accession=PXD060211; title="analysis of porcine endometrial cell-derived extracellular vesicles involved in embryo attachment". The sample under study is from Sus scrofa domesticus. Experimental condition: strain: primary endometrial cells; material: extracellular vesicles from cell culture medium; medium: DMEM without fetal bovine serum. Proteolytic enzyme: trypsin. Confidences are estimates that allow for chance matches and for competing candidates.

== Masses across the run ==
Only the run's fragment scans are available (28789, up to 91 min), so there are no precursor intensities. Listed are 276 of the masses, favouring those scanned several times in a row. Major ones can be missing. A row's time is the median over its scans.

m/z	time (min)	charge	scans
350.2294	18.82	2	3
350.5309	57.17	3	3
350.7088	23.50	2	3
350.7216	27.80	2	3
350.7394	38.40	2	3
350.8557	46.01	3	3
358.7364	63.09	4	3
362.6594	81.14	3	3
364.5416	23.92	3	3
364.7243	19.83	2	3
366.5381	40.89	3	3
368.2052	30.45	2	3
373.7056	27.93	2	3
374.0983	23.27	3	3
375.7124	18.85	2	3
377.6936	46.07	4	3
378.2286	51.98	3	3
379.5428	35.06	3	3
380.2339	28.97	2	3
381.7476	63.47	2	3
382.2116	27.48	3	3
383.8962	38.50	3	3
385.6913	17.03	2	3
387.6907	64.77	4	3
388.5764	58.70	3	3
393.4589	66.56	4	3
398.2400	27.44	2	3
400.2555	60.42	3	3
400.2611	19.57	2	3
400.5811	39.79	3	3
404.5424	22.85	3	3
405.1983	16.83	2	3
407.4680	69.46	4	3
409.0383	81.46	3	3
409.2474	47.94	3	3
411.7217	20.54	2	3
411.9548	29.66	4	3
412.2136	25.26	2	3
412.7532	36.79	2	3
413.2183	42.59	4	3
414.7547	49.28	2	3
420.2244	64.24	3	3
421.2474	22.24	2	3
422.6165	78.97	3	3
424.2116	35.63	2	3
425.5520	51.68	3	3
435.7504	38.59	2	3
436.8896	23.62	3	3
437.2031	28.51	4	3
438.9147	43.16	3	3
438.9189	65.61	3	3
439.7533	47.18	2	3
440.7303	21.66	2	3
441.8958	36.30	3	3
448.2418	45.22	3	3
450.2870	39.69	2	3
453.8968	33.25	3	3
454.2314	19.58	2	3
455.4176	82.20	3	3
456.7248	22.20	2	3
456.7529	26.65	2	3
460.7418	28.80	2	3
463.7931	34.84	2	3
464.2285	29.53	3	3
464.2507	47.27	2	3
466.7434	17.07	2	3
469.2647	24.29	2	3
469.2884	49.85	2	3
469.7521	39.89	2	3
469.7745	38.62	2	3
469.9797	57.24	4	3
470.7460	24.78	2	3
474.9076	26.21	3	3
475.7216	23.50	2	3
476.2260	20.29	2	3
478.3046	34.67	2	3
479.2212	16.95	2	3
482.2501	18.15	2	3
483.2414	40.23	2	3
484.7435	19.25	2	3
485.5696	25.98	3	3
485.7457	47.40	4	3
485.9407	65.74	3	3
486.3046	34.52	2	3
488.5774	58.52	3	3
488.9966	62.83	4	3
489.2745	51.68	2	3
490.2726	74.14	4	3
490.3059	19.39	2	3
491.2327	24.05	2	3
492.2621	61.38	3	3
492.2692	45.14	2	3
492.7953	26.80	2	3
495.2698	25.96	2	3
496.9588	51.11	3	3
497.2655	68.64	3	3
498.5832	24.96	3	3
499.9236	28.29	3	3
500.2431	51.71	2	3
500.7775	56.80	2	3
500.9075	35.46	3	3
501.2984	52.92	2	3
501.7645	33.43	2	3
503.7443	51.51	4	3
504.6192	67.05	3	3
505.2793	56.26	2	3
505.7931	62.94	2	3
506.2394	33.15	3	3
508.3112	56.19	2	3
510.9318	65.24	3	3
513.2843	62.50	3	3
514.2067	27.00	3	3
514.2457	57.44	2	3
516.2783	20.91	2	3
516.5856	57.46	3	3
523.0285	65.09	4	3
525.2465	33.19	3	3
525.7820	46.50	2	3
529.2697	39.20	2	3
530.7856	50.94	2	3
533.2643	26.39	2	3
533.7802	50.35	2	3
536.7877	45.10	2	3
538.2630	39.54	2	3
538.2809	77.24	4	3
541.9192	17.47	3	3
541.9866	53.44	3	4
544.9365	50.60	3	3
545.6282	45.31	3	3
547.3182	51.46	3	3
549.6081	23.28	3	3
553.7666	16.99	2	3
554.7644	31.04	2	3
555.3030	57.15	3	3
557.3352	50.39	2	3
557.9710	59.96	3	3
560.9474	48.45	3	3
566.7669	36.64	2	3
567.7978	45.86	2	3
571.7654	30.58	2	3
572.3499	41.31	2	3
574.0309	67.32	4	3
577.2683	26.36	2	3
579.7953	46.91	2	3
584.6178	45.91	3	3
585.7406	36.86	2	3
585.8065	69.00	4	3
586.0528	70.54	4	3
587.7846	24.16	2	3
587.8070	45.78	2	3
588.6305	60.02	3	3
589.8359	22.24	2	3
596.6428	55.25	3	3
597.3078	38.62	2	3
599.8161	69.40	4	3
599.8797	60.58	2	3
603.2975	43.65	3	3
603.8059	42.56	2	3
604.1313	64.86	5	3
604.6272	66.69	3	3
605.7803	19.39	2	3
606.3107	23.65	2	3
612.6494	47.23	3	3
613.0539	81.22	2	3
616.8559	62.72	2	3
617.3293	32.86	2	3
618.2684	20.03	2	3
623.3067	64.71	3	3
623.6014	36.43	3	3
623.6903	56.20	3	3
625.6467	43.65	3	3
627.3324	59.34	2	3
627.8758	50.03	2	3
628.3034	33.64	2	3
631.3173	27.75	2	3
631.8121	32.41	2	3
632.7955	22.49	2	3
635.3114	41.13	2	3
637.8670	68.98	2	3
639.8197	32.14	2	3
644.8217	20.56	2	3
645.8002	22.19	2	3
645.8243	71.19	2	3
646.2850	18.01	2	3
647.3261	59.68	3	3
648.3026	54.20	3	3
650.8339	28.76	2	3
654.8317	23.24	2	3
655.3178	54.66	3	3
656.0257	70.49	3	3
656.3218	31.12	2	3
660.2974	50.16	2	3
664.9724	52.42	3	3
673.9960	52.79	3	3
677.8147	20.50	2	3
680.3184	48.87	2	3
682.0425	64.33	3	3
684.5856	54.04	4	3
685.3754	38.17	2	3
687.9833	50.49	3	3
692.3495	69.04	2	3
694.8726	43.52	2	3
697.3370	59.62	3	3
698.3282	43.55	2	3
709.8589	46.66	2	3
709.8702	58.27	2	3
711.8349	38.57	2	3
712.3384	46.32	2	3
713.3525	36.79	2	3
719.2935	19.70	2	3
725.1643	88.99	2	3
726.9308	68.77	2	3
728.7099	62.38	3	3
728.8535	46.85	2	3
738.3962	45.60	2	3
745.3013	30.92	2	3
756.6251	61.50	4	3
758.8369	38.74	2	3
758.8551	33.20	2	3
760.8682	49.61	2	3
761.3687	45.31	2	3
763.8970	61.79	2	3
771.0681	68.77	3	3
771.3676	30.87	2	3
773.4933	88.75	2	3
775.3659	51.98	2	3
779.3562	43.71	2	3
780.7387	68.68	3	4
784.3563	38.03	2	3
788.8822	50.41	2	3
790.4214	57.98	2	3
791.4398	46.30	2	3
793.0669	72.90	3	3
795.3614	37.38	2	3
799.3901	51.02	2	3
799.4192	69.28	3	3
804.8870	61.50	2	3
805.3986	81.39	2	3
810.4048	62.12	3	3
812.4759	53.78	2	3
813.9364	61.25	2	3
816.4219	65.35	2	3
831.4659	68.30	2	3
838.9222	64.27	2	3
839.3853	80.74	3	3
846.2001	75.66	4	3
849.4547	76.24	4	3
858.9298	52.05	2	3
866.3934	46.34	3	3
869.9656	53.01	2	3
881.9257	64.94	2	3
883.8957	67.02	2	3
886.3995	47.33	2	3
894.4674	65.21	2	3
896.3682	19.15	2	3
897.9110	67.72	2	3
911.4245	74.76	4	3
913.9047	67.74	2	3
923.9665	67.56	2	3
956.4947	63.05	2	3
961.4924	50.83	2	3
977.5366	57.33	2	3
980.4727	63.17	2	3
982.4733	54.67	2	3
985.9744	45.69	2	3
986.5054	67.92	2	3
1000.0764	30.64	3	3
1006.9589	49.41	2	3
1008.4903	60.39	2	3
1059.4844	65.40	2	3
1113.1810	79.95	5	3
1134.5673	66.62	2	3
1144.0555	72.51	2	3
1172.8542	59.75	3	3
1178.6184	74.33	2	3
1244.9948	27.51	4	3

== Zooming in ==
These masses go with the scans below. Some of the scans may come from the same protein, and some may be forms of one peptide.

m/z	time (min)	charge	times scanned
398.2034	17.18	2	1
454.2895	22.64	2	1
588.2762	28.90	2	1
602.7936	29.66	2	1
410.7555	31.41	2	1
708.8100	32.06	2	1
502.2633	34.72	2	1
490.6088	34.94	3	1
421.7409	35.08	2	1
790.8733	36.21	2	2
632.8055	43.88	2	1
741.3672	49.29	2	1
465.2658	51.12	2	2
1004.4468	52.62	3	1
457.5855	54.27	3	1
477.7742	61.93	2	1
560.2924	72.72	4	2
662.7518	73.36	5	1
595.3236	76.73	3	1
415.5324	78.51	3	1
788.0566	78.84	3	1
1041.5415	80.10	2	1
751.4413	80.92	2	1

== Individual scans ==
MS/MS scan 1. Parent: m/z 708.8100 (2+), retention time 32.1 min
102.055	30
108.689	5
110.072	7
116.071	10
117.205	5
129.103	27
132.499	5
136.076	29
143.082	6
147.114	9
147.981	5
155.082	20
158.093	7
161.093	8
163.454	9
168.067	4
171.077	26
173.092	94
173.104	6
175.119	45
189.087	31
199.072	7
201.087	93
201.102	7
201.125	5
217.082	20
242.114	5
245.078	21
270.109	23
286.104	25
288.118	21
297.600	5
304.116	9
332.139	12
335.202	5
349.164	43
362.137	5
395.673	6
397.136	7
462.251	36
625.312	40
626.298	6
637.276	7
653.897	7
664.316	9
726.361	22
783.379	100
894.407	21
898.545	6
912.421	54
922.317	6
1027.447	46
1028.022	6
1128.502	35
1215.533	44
Match: AESTDEGTYIC[+71.0371]R via the M+1 peak
Chance of being right: 0.90
Source protein: Interleukin 11 receptor subunit alpha (IL11RA, A0A8D0JNP2)
Fragment ions: y1 at 175.119; y2 at 349.164; y3 at 462.251; y4 at 625.312; y5 at 726.361; y6 at 783.379; y7 at 912.421; y8 at 1027.447; y9 at 1128.502; y10 at 1215.533; b2 at 201.087; b3 at 288.118; y1-NH3 at 158.093; y2-NH3 at 332.139; y7-H2O at 894.407; b3-H2O at 270.109; a2 at 173.092; internal ST-CO at 161.093; internal ST-H2O at 171.077; internal ST at 189.087; internal ES-H2O at 199.072; internal ES at 217.082; internal DE at 245.078; immonium E at 102.055; immonium Y at 136.076

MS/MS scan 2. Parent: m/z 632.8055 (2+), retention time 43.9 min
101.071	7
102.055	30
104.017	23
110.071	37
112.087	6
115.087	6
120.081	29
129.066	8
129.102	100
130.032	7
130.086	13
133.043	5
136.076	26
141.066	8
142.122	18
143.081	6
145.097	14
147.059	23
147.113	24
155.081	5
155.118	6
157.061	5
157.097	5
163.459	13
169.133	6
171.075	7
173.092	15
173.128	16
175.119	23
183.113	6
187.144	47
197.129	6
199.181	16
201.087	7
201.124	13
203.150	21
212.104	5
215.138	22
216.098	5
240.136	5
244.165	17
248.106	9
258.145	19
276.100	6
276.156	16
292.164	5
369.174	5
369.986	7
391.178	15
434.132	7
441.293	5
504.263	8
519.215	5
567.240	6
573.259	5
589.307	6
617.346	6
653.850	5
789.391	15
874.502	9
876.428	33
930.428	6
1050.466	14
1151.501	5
Match: ITC[+71.0371]SGDLLDEK
Chance of being right: 0.90
Source protein: Ig-like domain-containing protein (A0A8D0UM07)
Fragment ions: y1 at 147.113; y2 at 276.156; y3 at 391.178; y4 at 504.263; y5 at 617.346; y7 at 789.391; y8 at 876.428; y9 at 1050.466; y10 at 1151.501; b2 at 215.138; y1-H2O at 129.102; y1-NH3 at 130.086; y2-H2O at 258.145; b2-H2O at 197.129; a2 at 187.144; internal C[+71.0371]SGD at 434.132; immonium E at 102.055

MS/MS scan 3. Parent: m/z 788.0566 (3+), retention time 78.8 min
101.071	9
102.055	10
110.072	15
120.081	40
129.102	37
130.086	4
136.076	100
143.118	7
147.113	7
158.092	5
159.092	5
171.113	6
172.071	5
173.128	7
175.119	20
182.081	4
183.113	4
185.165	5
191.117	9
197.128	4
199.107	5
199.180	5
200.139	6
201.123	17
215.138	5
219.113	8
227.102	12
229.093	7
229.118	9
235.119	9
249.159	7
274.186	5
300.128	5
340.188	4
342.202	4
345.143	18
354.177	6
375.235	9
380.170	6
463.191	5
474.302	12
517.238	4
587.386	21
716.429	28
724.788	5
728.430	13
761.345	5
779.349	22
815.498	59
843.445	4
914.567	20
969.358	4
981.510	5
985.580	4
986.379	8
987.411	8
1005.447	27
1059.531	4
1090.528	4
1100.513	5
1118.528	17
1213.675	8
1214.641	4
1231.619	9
Match: FADDM(+15.99)YNLYGGNAVVELVTVR
Chance of being right: 0.90
Source protein: Renin receptor (ATP6AP2, A0A8D0HWR8)
Fragment ions: y1 at 175.119; y2 at 274.186; y3 at 375.235; y4 at 474.302; y5 at 587.386; y6 at 716.429; y7 at 815.498; y8 at 914.567; b2 at 219.113; y1-NH3 at 158.092; b8-NH3 at 969.358; a2 at 191.117; internal AV-CO at 143.118; internal AV at 171.113; internal GN at 172.071; internal VT-CO at 173.128; internal VT-H2O at 183.113; internal VT at 201.123; internal GGN at 229.093; internal VE at 229.118; internal GGNA at 300.128; internal VEL at 342.202; immonium E at 102.055; immonium F at 120.081; immonium Y at 136.076

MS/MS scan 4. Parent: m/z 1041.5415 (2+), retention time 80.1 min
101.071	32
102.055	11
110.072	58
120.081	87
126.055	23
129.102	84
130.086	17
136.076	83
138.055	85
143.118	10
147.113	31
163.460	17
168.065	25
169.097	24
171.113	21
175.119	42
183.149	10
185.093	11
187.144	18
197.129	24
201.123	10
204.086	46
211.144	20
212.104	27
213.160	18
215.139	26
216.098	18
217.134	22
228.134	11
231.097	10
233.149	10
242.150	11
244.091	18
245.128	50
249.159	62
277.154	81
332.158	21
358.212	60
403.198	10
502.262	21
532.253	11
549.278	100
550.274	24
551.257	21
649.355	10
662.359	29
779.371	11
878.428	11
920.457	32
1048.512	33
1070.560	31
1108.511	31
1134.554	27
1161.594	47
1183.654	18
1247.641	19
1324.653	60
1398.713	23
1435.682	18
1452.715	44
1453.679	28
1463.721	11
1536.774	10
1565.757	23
Match: ASPFLLQYIQEEIPNYR via the M+1 peak
Chance of being right: 0.90
Fragment ions: y1 at 175.119; y4 at 549.278; y5 at 662.359; y7 at 920.457; y8 at 1048.512; y9 at 1161.594; y10 at 1324.653; y11 at 1452.715; b4 at 403.198; y4-NH3 at 532.253; y11-NH3 at 1435.682; a3 at 228.134; internal SPF at 332.158; internal PFL at 358.212; immonium Q at 101.071; immonium E at 102.055; immonium F at 120.081; immonium Y at 136.076

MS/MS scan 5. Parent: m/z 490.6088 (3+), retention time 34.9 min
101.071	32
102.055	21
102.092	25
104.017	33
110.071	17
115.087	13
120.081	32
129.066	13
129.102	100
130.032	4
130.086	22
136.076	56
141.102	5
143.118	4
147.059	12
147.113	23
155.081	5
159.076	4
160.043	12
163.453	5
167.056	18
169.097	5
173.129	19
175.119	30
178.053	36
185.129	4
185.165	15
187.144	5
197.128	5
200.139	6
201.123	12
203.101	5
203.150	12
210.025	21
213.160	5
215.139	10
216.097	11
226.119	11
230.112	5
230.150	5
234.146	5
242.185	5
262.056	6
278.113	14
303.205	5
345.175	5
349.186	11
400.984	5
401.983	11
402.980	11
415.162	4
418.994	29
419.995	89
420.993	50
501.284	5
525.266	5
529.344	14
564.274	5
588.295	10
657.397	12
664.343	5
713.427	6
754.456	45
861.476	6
Match: TKDSGVQPQLQIR
Chance of being right: 0.90
Source protein: Hypoxia up-regulated protein 1 (HYOU1, A0A8D1FU70)
Fragment ions: y1 at 175.119; y4 at 529.344; y5 at 657.397; y6 at 754.456; b2 at 230.150; b3 at 345.175; b6 at 588.295; immonium Q at 101.071

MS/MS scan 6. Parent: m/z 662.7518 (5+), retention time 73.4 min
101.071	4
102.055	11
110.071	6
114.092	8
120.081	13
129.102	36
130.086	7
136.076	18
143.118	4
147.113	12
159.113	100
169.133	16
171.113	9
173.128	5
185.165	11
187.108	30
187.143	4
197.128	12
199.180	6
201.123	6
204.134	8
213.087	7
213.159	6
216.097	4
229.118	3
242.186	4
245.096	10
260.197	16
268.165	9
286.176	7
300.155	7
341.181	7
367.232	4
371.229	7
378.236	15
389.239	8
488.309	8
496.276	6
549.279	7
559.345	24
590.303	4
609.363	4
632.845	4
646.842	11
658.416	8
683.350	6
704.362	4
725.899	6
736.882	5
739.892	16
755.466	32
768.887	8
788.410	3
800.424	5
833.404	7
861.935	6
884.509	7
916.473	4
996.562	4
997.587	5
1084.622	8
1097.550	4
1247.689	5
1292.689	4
Match: SVVLM(+15.99)SHLGRPDGIPM(+15.99)PDKYSLEPVAVELK
Chance of being right: 0.99
Source protein: Phosphoglycerate kinase 1 (PGK1, Q7SIB7)
Fragment ions: y1 at 147.113; y2 at 260.197; y3 at 389.239; y4 at 488.309; y5 at 559.345; y6 at 658.416; y7 at 755.466; y7++ at 378.236; y8 at 884.509; y9 at 997.587; y10 at 1084.622; y11 at 1247.689; y16++ at 916.473; b2 at 187.108; b3 at 286.176; b13++ at 683.350; b14++ at 739.892; b16++ at 861.935; y1-H2O at 129.102; y1-NH3 at 130.086; y2-H2O at 242.186; y3-H2O at 371.229; b3-H2O at 268.165; a2 at 159.113; internal LG-CO at 143.118; internal PV-CO at 169.133; internal LG at 171.113; internal SL-CO at 173.128; internal VL-CO at 185.165; internal PV at 197.128; internal SL at 201.123; internal PD at 213.087; internal VL at 213.159; internal VE at 229.118; internal PM(+15.99) at 245.096; internal AVE at 300.155; internal PDK at 341.181; internal PVAV at 367.232; internal PVAVE at 496.276; internal PVAVEL at 609.363; internal PDKYSL at 704.362; immonium E at 102.055; immonium H at 110.071; immonium Y at 136.076

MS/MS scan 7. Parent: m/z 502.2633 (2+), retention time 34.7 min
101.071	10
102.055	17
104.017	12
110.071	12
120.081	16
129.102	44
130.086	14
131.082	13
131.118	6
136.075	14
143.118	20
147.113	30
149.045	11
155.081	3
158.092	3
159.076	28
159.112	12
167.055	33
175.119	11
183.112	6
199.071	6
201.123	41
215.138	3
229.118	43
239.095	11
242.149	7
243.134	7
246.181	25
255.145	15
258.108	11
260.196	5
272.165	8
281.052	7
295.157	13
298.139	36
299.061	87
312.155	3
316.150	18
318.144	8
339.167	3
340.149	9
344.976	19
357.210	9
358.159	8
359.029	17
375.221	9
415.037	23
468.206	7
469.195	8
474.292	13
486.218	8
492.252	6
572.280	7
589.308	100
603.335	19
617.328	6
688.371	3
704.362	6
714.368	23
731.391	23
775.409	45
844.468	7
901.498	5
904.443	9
Match: VESVPGYPR
Chance of being right: 0.99
Source protein: Interleukin 11 receptor subunit alpha (IL11RA, A0A8D0JNP2)
Fragment ions: y1 at 175.119; y4 at 492.252; y5 at 589.308; y5++ at 295.157; y6 at 688.371; y7 at 775.409; y8 at 904.443; b2 at 229.118; b3 at 316.150; y1-NH3 at 158.092; y2-NH3 at 255.145; y5-NH3 at 572.280; b3-H2O at 298.139; a2 at 201.123; internal PGY at 318.144; immonium E at 102.055; immonium Y at 136.075
Probably mixed in: TGLQEVEVK/2 at m/z 501.78, with y1 at 147.113; b2 at 159.076; y2 at 246.181; y3 at 375.221; y4 at 474.292; y5 at 603.335; y6 at 731.391; y8 at 901.498

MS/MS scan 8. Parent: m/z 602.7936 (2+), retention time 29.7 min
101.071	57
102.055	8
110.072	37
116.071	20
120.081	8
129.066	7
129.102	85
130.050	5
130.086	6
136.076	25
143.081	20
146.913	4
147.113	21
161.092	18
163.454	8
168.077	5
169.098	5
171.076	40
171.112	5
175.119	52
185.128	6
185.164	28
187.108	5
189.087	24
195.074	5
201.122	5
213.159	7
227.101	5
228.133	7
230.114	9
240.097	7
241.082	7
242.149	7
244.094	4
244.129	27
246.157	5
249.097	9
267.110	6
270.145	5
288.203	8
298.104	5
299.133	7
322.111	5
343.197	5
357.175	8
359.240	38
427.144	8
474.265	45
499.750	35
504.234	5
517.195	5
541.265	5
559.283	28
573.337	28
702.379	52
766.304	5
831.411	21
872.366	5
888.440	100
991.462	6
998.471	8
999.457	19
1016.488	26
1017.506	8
Match: STQGEEVDLAR
Chance of being right: 0.99
Source protein: Dimethylarginine dimethylaminohydrolase 1 (DDAH1, A0A4X1UAI2)
Fragment ions: y1 at 175.119; y2 at 246.157; y3 at 359.240; y4 at 474.265; y5 at 573.337; y6 at 702.379; y7 at 831.411; y8 at 888.440; y9 at 1016.488; y10++ at 559.283; b2 at 189.087; y9-H2O at 998.471; y9-NH3 at 999.457; y9-H2O++ at 499.750; b2-H2O at 171.076; b3-H2O at 299.133; a2 at 161.092; internal LA at 185.128; internal TQ at 230.114; immonium Q at 101.071; immonium E at 102.055

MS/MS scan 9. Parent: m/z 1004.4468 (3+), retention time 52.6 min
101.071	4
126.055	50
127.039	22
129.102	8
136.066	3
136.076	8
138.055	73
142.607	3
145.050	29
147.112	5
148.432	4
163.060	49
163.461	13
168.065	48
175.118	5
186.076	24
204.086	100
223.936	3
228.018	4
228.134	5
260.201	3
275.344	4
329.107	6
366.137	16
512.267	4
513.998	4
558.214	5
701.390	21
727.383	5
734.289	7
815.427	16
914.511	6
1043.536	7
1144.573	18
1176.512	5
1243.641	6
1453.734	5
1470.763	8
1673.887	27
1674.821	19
Match: IN(+1540.53)VTEVNPLGASTR
Chance of being right: 0.90
Source protein: Interleukin 11 receptor subunit alpha (IL11RA, A0A8D0JNP2)
Fragment ions: y1 at 175.118; y7 at 701.390; y8 at 815.427; y9 at 914.511; y10 at 1043.536; y12 at 1243.641; b2 at 228.134; oxonium HexNAc fragment at 138.055; oxonium HexNAc-2H2O at 168.065; oxonium HexNAc-H2O at 186.076; oxonium HexNAc at 204.086; oxonium HexHexNAc at 366.137; Y0 at 1470.763; Y1 at 1673.887

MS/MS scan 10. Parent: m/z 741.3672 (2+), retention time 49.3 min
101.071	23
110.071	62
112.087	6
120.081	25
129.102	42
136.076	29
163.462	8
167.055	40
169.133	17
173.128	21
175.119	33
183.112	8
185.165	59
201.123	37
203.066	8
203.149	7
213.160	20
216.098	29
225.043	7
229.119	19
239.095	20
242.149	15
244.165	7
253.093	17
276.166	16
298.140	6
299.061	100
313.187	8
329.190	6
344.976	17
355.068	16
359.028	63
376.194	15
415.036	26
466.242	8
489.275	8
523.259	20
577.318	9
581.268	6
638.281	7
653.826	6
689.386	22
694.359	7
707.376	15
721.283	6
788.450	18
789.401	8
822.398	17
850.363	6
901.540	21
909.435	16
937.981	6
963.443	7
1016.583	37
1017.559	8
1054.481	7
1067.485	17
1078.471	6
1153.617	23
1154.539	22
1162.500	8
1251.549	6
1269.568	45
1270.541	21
Match: VIDSGTSDFALSNR
Chance of being right: 0.99
Source protein: Alpha-mannosidase (MAN2A2, A0A8D1QN26)
Fragment ions: y1 at 175.119; y3 at 376.194; y4 at 489.275; y6 at 707.376; y7 at 822.398; y8 at 909.435; y11 at 1154.539; y12 at 1269.568; b2 at 213.160; y12-H2O at 1251.549; a2 at 185.165; immonium R-NH3 at 112.087; immonium F at 120.081

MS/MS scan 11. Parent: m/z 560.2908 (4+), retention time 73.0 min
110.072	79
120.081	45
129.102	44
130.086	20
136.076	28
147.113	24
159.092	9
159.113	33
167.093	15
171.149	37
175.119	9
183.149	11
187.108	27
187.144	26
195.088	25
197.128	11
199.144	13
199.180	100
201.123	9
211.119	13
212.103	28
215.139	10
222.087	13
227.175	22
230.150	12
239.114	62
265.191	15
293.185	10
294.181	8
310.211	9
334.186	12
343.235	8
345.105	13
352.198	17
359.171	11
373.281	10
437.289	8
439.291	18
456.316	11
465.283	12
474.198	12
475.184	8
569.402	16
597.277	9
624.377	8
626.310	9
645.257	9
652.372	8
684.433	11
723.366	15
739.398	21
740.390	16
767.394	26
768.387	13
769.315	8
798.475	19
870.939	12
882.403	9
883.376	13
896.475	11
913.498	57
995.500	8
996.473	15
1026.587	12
Match: unknown

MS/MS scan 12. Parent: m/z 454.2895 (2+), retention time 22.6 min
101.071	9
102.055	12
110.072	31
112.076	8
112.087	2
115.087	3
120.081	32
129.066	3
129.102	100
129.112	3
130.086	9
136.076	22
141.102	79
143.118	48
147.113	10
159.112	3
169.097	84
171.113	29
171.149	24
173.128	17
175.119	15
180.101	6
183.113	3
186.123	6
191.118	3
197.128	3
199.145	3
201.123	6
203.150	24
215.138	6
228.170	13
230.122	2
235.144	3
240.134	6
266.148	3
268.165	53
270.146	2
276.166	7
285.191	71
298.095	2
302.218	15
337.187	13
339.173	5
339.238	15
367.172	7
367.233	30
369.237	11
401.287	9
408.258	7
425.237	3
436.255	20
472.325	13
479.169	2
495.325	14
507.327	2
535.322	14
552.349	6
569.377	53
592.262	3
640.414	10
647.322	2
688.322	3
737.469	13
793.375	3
Match: LGPALAPLR
Chance of being right: 0.90
Source protein: Neurturin (NRTN, A0A4X1VRQ2)
Fragment ions: y1 at 175.119; y5 at 569.377; y5++ at 285.191; y6 at 640.414; y7 at 737.469; y7++ at 369.237; b2 at 171.113; b3 at 268.165; y5-NH3 at 552.349; a2 at 143.118; immonium R-NH3 at 112.087; immonium R at 129.112

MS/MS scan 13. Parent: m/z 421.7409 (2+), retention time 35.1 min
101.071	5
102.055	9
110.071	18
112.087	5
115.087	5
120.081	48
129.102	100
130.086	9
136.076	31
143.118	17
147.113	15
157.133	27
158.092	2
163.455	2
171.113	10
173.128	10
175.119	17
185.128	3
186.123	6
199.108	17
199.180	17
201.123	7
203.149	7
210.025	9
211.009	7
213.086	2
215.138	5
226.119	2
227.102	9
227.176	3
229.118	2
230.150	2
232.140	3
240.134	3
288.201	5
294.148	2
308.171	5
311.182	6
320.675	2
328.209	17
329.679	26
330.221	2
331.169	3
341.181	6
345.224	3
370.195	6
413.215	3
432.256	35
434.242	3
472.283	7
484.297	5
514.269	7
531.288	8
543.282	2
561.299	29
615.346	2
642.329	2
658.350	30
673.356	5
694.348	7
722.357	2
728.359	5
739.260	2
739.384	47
Match: ALPESLGR
Chance of being right: 0.99
Source protein: Dimethylarginine dimethylaminohydrolase 1 (DDAH1, A0A4X1UAI2)
Fragment ions: y1 at 175.119; y2 at 232.140; y3 at 345.224; y4 at 432.256; y5 at 561.299; y6 at 658.350; y6++ at 329.679; b2 at 185.128; y1-NH3 at 158.092; y5-H2O at 543.282; y6-H2O++ at 320.675; a2 at 157.133; immonium E at 102.055; immonium R-NH3 at 112.087

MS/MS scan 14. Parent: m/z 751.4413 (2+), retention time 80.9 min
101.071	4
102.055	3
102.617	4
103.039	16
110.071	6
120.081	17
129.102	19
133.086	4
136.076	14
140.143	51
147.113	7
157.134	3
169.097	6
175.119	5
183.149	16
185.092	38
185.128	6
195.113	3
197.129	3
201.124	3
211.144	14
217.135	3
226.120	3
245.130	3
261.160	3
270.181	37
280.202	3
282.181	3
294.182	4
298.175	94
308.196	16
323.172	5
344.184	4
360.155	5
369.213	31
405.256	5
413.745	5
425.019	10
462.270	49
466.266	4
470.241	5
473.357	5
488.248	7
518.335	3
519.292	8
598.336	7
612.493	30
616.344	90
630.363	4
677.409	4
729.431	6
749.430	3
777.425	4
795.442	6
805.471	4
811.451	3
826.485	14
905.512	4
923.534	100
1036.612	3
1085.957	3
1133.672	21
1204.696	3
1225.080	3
Match: (+42.01)-AALAPLPPLPPQFK
Chance of being right: 0.99
Source protein: Vesicle trafficking 1 (VTA1, A0A8D0P8C3)
Fragment ions: y1 at 147.113; y2 at 294.182; y4 at 519.292; y5 at 616.344; y6 at 729.431; y7 at 826.485; y7++ at 413.745; y8 at 923.534; y8++ at 462.270; y9 at 1036.612; y10 at 1133.672; b2 at 185.092; b3 at 298.175; b4 at 369.213; b5 at 466.266; y1-H2O at 129.102; a3 at 270.181; internal AL-CO at 157.134; internal AP at 169.097; internal PL-CO at 183.149; internal AL at 185.128; internal PP at 195.113; internal PL at 211.144; internal PQ at 226.120; internal LAP at 282.181; internal PLP at 308.196; internal PPQ at 323.172; internal PPQF at 470.241; internal PLPPL at 518.335; internal PPLPPQ at 630.363; immonium Q at 101.071; immonium F at 120.081

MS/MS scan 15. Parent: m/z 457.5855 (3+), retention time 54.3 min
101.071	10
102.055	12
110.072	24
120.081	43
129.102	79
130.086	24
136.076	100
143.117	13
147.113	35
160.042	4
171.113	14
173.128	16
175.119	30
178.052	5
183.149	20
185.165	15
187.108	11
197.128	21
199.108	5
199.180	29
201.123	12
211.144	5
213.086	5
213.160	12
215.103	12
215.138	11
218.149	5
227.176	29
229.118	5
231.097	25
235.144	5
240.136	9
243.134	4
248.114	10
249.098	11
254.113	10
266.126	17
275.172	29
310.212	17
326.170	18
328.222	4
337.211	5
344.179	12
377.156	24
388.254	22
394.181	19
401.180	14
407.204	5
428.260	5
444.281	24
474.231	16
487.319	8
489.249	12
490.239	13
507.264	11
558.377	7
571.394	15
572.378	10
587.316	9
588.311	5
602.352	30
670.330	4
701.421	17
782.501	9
Match: QHQLYVDVLGAK
Chance of being right: 0.99
Source protein: Dimethylarginine dimethylaminohydrolase 1 (DDAH1, A0A4X1UAI2)
Fragment ions: y1 at 147.113; y2 at 218.149; y3 at 275.172; y4 at 388.254; y5 at 487.319; y6 at 602.352; y7 at 701.421; b2 at 266.126; b3 at 394.181; b4 at 507.264; b5 at 670.330; y1-H2O at 129.102; y1-NH3 at 130.086; y2-NH3 at 201.123; b2-H2O at 248.114; b2-NH3 at 249.098; b3-NH3 at 377.156; b4-H2O at 489.249; b4-NH3 at 490.239; a1 at 101.071; internal LG-CO at 143.117; internal LG at 171.113; internal VL-CO at 185.165; internal VD-CO at 187.108; internal VL at 213.160; internal VD at 215.103; immonium H at 110.072; immonium Y at 136.076

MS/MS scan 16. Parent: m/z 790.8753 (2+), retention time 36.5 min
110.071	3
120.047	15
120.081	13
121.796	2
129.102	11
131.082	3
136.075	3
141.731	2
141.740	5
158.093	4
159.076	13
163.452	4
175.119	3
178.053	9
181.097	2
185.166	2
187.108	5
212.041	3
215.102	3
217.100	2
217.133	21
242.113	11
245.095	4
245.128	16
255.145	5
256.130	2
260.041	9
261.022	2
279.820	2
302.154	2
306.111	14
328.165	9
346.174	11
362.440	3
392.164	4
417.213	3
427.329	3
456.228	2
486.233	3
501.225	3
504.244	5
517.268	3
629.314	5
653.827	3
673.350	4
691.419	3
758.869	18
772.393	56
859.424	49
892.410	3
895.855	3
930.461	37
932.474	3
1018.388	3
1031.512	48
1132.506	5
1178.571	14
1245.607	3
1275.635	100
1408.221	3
Match: SAM(+15.99)PFTASPASSASPR
Chance of being right: 0.99
Source protein: PDZ and LIM domain 1 (PDLIM1, A0A8D1IC98)
Fragment ions: y1 at 175.119; y5 at 517.268; y8 at 772.393; y9 at 859.424; y10 at 930.461; y11 at 1031.512; y12 at 1178.571; y13 at 1275.635; b2 at 159.076; b3 at 306.111; y1-NH3 at 158.093; y2-NH3 at 255.145; y13-H2O++ at 629.314; b3-CH4SO at 242.113; b5-CH4SO at 486.233; a2 at 131.082; precursor-CH4SO++ at 758.869; internal M(+15.99)P-CO at 217.100; internal PF-CO at 217.133; internal M(+15.99)P at 245.095; internal PF at 245.128; internal ASP at 256.130; internal PFT-H2O at 328.165; internal PFT at 346.174; internal M(+15.99)PF at 392.164; internal PFTA at 417.213; internal PASSAS at 501.225; internal PFTAS at 504.244; immonium F at 120.081

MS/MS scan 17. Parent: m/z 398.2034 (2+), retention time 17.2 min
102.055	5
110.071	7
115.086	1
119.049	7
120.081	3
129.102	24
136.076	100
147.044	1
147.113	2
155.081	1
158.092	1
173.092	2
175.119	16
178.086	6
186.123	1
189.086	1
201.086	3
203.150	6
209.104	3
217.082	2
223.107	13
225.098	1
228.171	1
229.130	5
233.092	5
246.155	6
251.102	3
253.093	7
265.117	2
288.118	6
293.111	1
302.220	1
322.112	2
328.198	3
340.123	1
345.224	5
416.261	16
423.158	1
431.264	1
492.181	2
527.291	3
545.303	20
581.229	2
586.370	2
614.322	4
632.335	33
Match: YSEAVAR
Chance of being right: 0.99
Source protein: Phosphoglycerate kinase 1 (PGK1, Q7SIB7)
Fragment ions: y1 at 175.119; y2 at 246.155; y3 at 345.224; y4 at 416.261; y5 at 545.303; y6 at 632.335; b2 at 251.102; y1-NH3 at 158.092; y2-NH3 at 229.130; y3-NH3 at 328.198; y5-H2O at 527.291; y6-H2O at 614.322; b2-H2O at 233.092; a2 at 223.107; internal EA-CO at 173.092; internal SE-CO at 189.086; internal EA at 201.086; internal SE at 217.082; internal SEA at 288.118; immonium E at 102.055; immonium Y at 136.076

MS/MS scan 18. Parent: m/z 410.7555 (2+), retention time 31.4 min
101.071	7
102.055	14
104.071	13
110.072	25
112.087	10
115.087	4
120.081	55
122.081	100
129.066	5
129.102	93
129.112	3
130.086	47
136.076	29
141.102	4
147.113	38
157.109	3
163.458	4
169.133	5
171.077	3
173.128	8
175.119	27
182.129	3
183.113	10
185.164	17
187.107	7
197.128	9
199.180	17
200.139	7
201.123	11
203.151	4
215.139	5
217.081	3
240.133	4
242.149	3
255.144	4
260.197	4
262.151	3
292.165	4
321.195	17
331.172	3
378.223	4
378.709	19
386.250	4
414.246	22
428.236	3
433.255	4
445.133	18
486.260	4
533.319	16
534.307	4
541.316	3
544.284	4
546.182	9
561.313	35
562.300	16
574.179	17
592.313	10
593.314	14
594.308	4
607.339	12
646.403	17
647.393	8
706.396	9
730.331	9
Match: RASVFIK
Chance of being right: 0.60
Fragment ions: y1 at 147.113; y2 at 260.197; b4 at 414.246; b5 at 561.313; y1-H2O at 129.102; y1-NH3 at 130.086; y6-H2O at 646.403; b5-NH3 at 544.284; a1 at 129.112; a4 at 386.250; a5 at 533.319; immonium R-NH3 at 112.087; immonium F at 120.081

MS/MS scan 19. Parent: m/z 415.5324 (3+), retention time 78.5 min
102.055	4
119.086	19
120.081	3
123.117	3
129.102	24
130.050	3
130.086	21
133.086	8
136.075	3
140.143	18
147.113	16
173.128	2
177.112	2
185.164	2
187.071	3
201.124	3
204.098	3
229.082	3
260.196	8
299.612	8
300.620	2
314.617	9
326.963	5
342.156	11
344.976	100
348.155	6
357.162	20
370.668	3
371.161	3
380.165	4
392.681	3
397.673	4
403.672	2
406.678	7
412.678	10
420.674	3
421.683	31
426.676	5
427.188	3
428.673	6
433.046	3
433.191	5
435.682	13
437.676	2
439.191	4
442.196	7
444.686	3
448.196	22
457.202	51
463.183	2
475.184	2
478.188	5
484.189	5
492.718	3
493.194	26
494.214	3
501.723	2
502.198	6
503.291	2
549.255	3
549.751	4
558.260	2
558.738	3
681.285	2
Match: unknown

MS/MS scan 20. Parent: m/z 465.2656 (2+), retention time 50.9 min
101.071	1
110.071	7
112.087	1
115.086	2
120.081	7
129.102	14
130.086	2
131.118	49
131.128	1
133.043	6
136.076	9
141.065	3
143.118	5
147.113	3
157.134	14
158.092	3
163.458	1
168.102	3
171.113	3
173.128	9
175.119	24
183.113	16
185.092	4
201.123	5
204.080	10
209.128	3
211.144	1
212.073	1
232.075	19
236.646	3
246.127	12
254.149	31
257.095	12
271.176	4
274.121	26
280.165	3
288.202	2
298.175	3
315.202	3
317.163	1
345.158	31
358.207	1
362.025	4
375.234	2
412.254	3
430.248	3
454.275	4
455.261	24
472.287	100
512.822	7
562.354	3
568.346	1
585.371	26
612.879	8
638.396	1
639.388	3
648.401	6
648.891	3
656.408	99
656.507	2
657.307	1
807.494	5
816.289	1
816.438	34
Match: VC[+71.0371]AIIPSR
Chance of being right: 0.50
Runners-up: VC[+71.0371]AIPISR (confidence 0.40)
The peaks leave doubt about the order of one residue pair.
Source protein: F-BAR domain-containing protein (A0A8D1HAT4), if the peptide is right
Fragment ions, taking the likeliest candidate: y1 at 175.119; y4 at 472.287; y4++ at 236.646; y5 at 585.371; y6 at 656.408; b2 at 274.121; b3 at 345.158; y1-NH3 at 158.092; y4-H2O at 454.275; y4-NH3 at 455.261; y5-NH3 at 568.346; y6-H2O at 638.396; a2 at 246.127; a3 at 317.163; internal PS at 185.092; internal IP at 211.144; internal IPS-H2O at 280.165; internal IPS at 298.175; immonium R-NH3 at 112.087

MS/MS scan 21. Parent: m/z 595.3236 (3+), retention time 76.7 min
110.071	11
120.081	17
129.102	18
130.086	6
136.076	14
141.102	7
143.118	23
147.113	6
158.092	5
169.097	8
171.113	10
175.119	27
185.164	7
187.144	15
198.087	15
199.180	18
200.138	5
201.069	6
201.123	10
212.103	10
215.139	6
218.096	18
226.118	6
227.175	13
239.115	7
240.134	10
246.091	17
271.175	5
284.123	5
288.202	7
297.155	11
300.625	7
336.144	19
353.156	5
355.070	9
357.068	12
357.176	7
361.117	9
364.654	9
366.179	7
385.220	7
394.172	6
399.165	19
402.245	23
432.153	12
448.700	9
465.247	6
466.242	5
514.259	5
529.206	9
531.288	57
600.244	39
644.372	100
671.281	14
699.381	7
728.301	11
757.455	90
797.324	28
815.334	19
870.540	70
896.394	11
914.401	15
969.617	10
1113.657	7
Match: AC[+71.0371]ADPAAGSVILLENLR
Chance of being right: 0.90
Source protein: Phosphoglycerate kinase 1 (PGK1, Q7SIB7)
Fragment ions: y1 at 175.119; y2 at 288.202; y3 at 402.245; y4 at 531.288; y5 at 644.372; y6 at 757.455; y7 at 870.540; y8 at 969.617; y10 at 1113.657; b2 at 246.091; b4 at 432.153; b5 at 529.206; b6 at 600.244; b7 at 671.281; b8 at 728.301; b9 at 815.334; b10 at 914.401; y1-NH3 at 158.092; y2-NH3 at 271.175; y3-NH3 at 385.220; y4-NH3 at 514.259; b9-H2O at 797.324; b10-H2O at 896.394; a2 at 218.096; internal PA-CO at 141.102; internal PA at 169.097; internal IL-CO at 199.180; internal IL at 227.175; internal PAA at 240.134; internal ADP at 284.123; internal PAAG at 297.155; internal LEN at 357.176; internal C[+71.0371]AD at 361.117

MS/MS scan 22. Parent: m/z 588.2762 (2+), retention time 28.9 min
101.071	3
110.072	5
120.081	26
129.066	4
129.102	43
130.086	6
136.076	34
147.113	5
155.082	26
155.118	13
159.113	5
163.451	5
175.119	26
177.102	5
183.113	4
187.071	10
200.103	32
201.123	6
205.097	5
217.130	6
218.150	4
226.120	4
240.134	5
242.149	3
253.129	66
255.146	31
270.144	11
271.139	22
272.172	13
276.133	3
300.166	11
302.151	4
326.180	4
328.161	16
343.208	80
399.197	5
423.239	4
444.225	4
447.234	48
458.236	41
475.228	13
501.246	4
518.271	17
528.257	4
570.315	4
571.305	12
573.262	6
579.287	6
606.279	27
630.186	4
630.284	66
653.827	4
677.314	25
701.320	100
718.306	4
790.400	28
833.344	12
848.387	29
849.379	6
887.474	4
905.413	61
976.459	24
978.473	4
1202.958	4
Match: QAAGEWETQR
Chance of being right: 0.90
Source protein: NFX1-type zinc finger-containing protein 1 (ZNFX1, A0A8D1ZKJ0)
Fragment ions: y1 at 175.119; y6 at 848.387; y7 at 905.413; y8 at 976.459; b2 at 200.103; b3 at 271.139; b4 at 328.161; b3-H2O at 253.129; a1 at 101.071; a4 at 300.166

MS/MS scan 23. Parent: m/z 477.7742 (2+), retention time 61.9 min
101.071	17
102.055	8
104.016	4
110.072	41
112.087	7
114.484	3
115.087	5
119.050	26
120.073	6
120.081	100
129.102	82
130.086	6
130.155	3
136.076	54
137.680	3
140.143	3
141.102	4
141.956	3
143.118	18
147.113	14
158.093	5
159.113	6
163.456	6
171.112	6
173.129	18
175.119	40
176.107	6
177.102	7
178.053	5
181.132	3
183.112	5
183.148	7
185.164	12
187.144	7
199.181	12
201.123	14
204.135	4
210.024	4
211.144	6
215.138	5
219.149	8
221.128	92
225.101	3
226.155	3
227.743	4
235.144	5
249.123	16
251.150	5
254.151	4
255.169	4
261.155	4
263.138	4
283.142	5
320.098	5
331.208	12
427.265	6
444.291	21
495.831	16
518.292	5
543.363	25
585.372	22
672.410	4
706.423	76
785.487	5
Match: TFYVLGVR
Chance of being right: 0.99
Source protein: Dipeptidase (DPEP2, I3LFR7)
Fragment ions: y1 at 175.119; y3 at 331.208; y4 at 444.291; y5 at 543.363; y6 at 706.423; b2 at 249.123; y1-NH3 at 158.093; y4-NH3 at 427.265; a2 at 221.128; internal LG-CO at 143.118; internal LG at 171.112; internal YV-CO at 235.144; internal YV at 263.138; immonium R-NH3 at 112.087; immonium F at 120.081; immonium Y at 136.076

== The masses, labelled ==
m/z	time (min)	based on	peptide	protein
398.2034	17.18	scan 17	YSEAVAR	PGK1
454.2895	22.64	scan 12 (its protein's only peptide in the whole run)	LGPALAPLR	NRTN (rests on one peptide)
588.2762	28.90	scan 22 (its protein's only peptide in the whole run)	QAAGEWETQR	ZNFX1 (rests on one peptide)
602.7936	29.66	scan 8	STQGEEVDLAR	DDAH1
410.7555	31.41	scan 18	RASVFIK (uncertain)	-
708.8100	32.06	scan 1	AESTDEGTYIC[+71.0371]R via the M+1 peak	IL11RA
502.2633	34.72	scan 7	VESVPGYPR	IL11RA
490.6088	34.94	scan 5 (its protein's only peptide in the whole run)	TKDSGVQPQLQIR	HYOU1 (rests on one peptide)
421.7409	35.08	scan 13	ALPESLGR	DDAH1
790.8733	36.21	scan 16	SAM(+15.99)PFTASPASSASPR	PDLIM1
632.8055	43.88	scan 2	ITC[+71.0371]SGDLLDEK	Ig-like domain-containing protein (A0A8D0UM07)
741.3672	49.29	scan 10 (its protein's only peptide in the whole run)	VIDSGTSDFALSNR	MAN2A2 (rests on one peptide)
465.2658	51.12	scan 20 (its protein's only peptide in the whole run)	VC[+71.0371]AIIPSR (only a guess)	F-BAR domain-containing protein (A0A8D1HAT4), if the peptide is right (rests on one peptide)
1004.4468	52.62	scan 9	IN(+1540.53)VTEVNPLGASTR	IL11RA
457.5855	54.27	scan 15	QHQLYVDVLGAK	DDAH1
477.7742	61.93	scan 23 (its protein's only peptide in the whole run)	TFYVLGVR	DPEP2 (rests on one peptide)
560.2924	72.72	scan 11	unknown	-
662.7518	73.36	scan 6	SVVLM(+15.99)SHLGRPDGIPM(+15.99)PDKYSLEPVAVELK	PGK1
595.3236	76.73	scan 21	AC[+71.0371]ADPAAGSVILLENLR	PGK1
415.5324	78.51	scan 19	unknown	-
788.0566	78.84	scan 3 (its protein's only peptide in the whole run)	FADDM(+15.99)YNLYGGNAVVELVTVR	ATP6AP2 (rests on one peptide)
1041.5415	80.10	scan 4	ASPFLLQYIQEEIPNYR via the M+1 peak	-
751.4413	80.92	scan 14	(+42.01)-AALAPLPPLPPQFK	VTA1

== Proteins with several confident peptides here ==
- Scans 1, 7 and 9: 3 peptides of Interleukin 11 receptor subunit alpha (IL11RA, A0A8D0JNP2). These scans cover residues 84-95, 193-206 and 226-234 of its 422 residues.
- Scans 6, 17 and 21: 3 peptides of Phosphoglycerate kinase 1 (PGK1, Q7SIB7). These scans cover residues 57-86, 107-123 and 324-330 of its 417 residues.
- Scans 8, 13 and 15: 3 peptides of Dimethylarginine dimethylaminohydrolase 1 (DDAH1, A0A4X1UAI2). These scans cover residues 59-66, 71-81 and 85-96 of its 324 residues.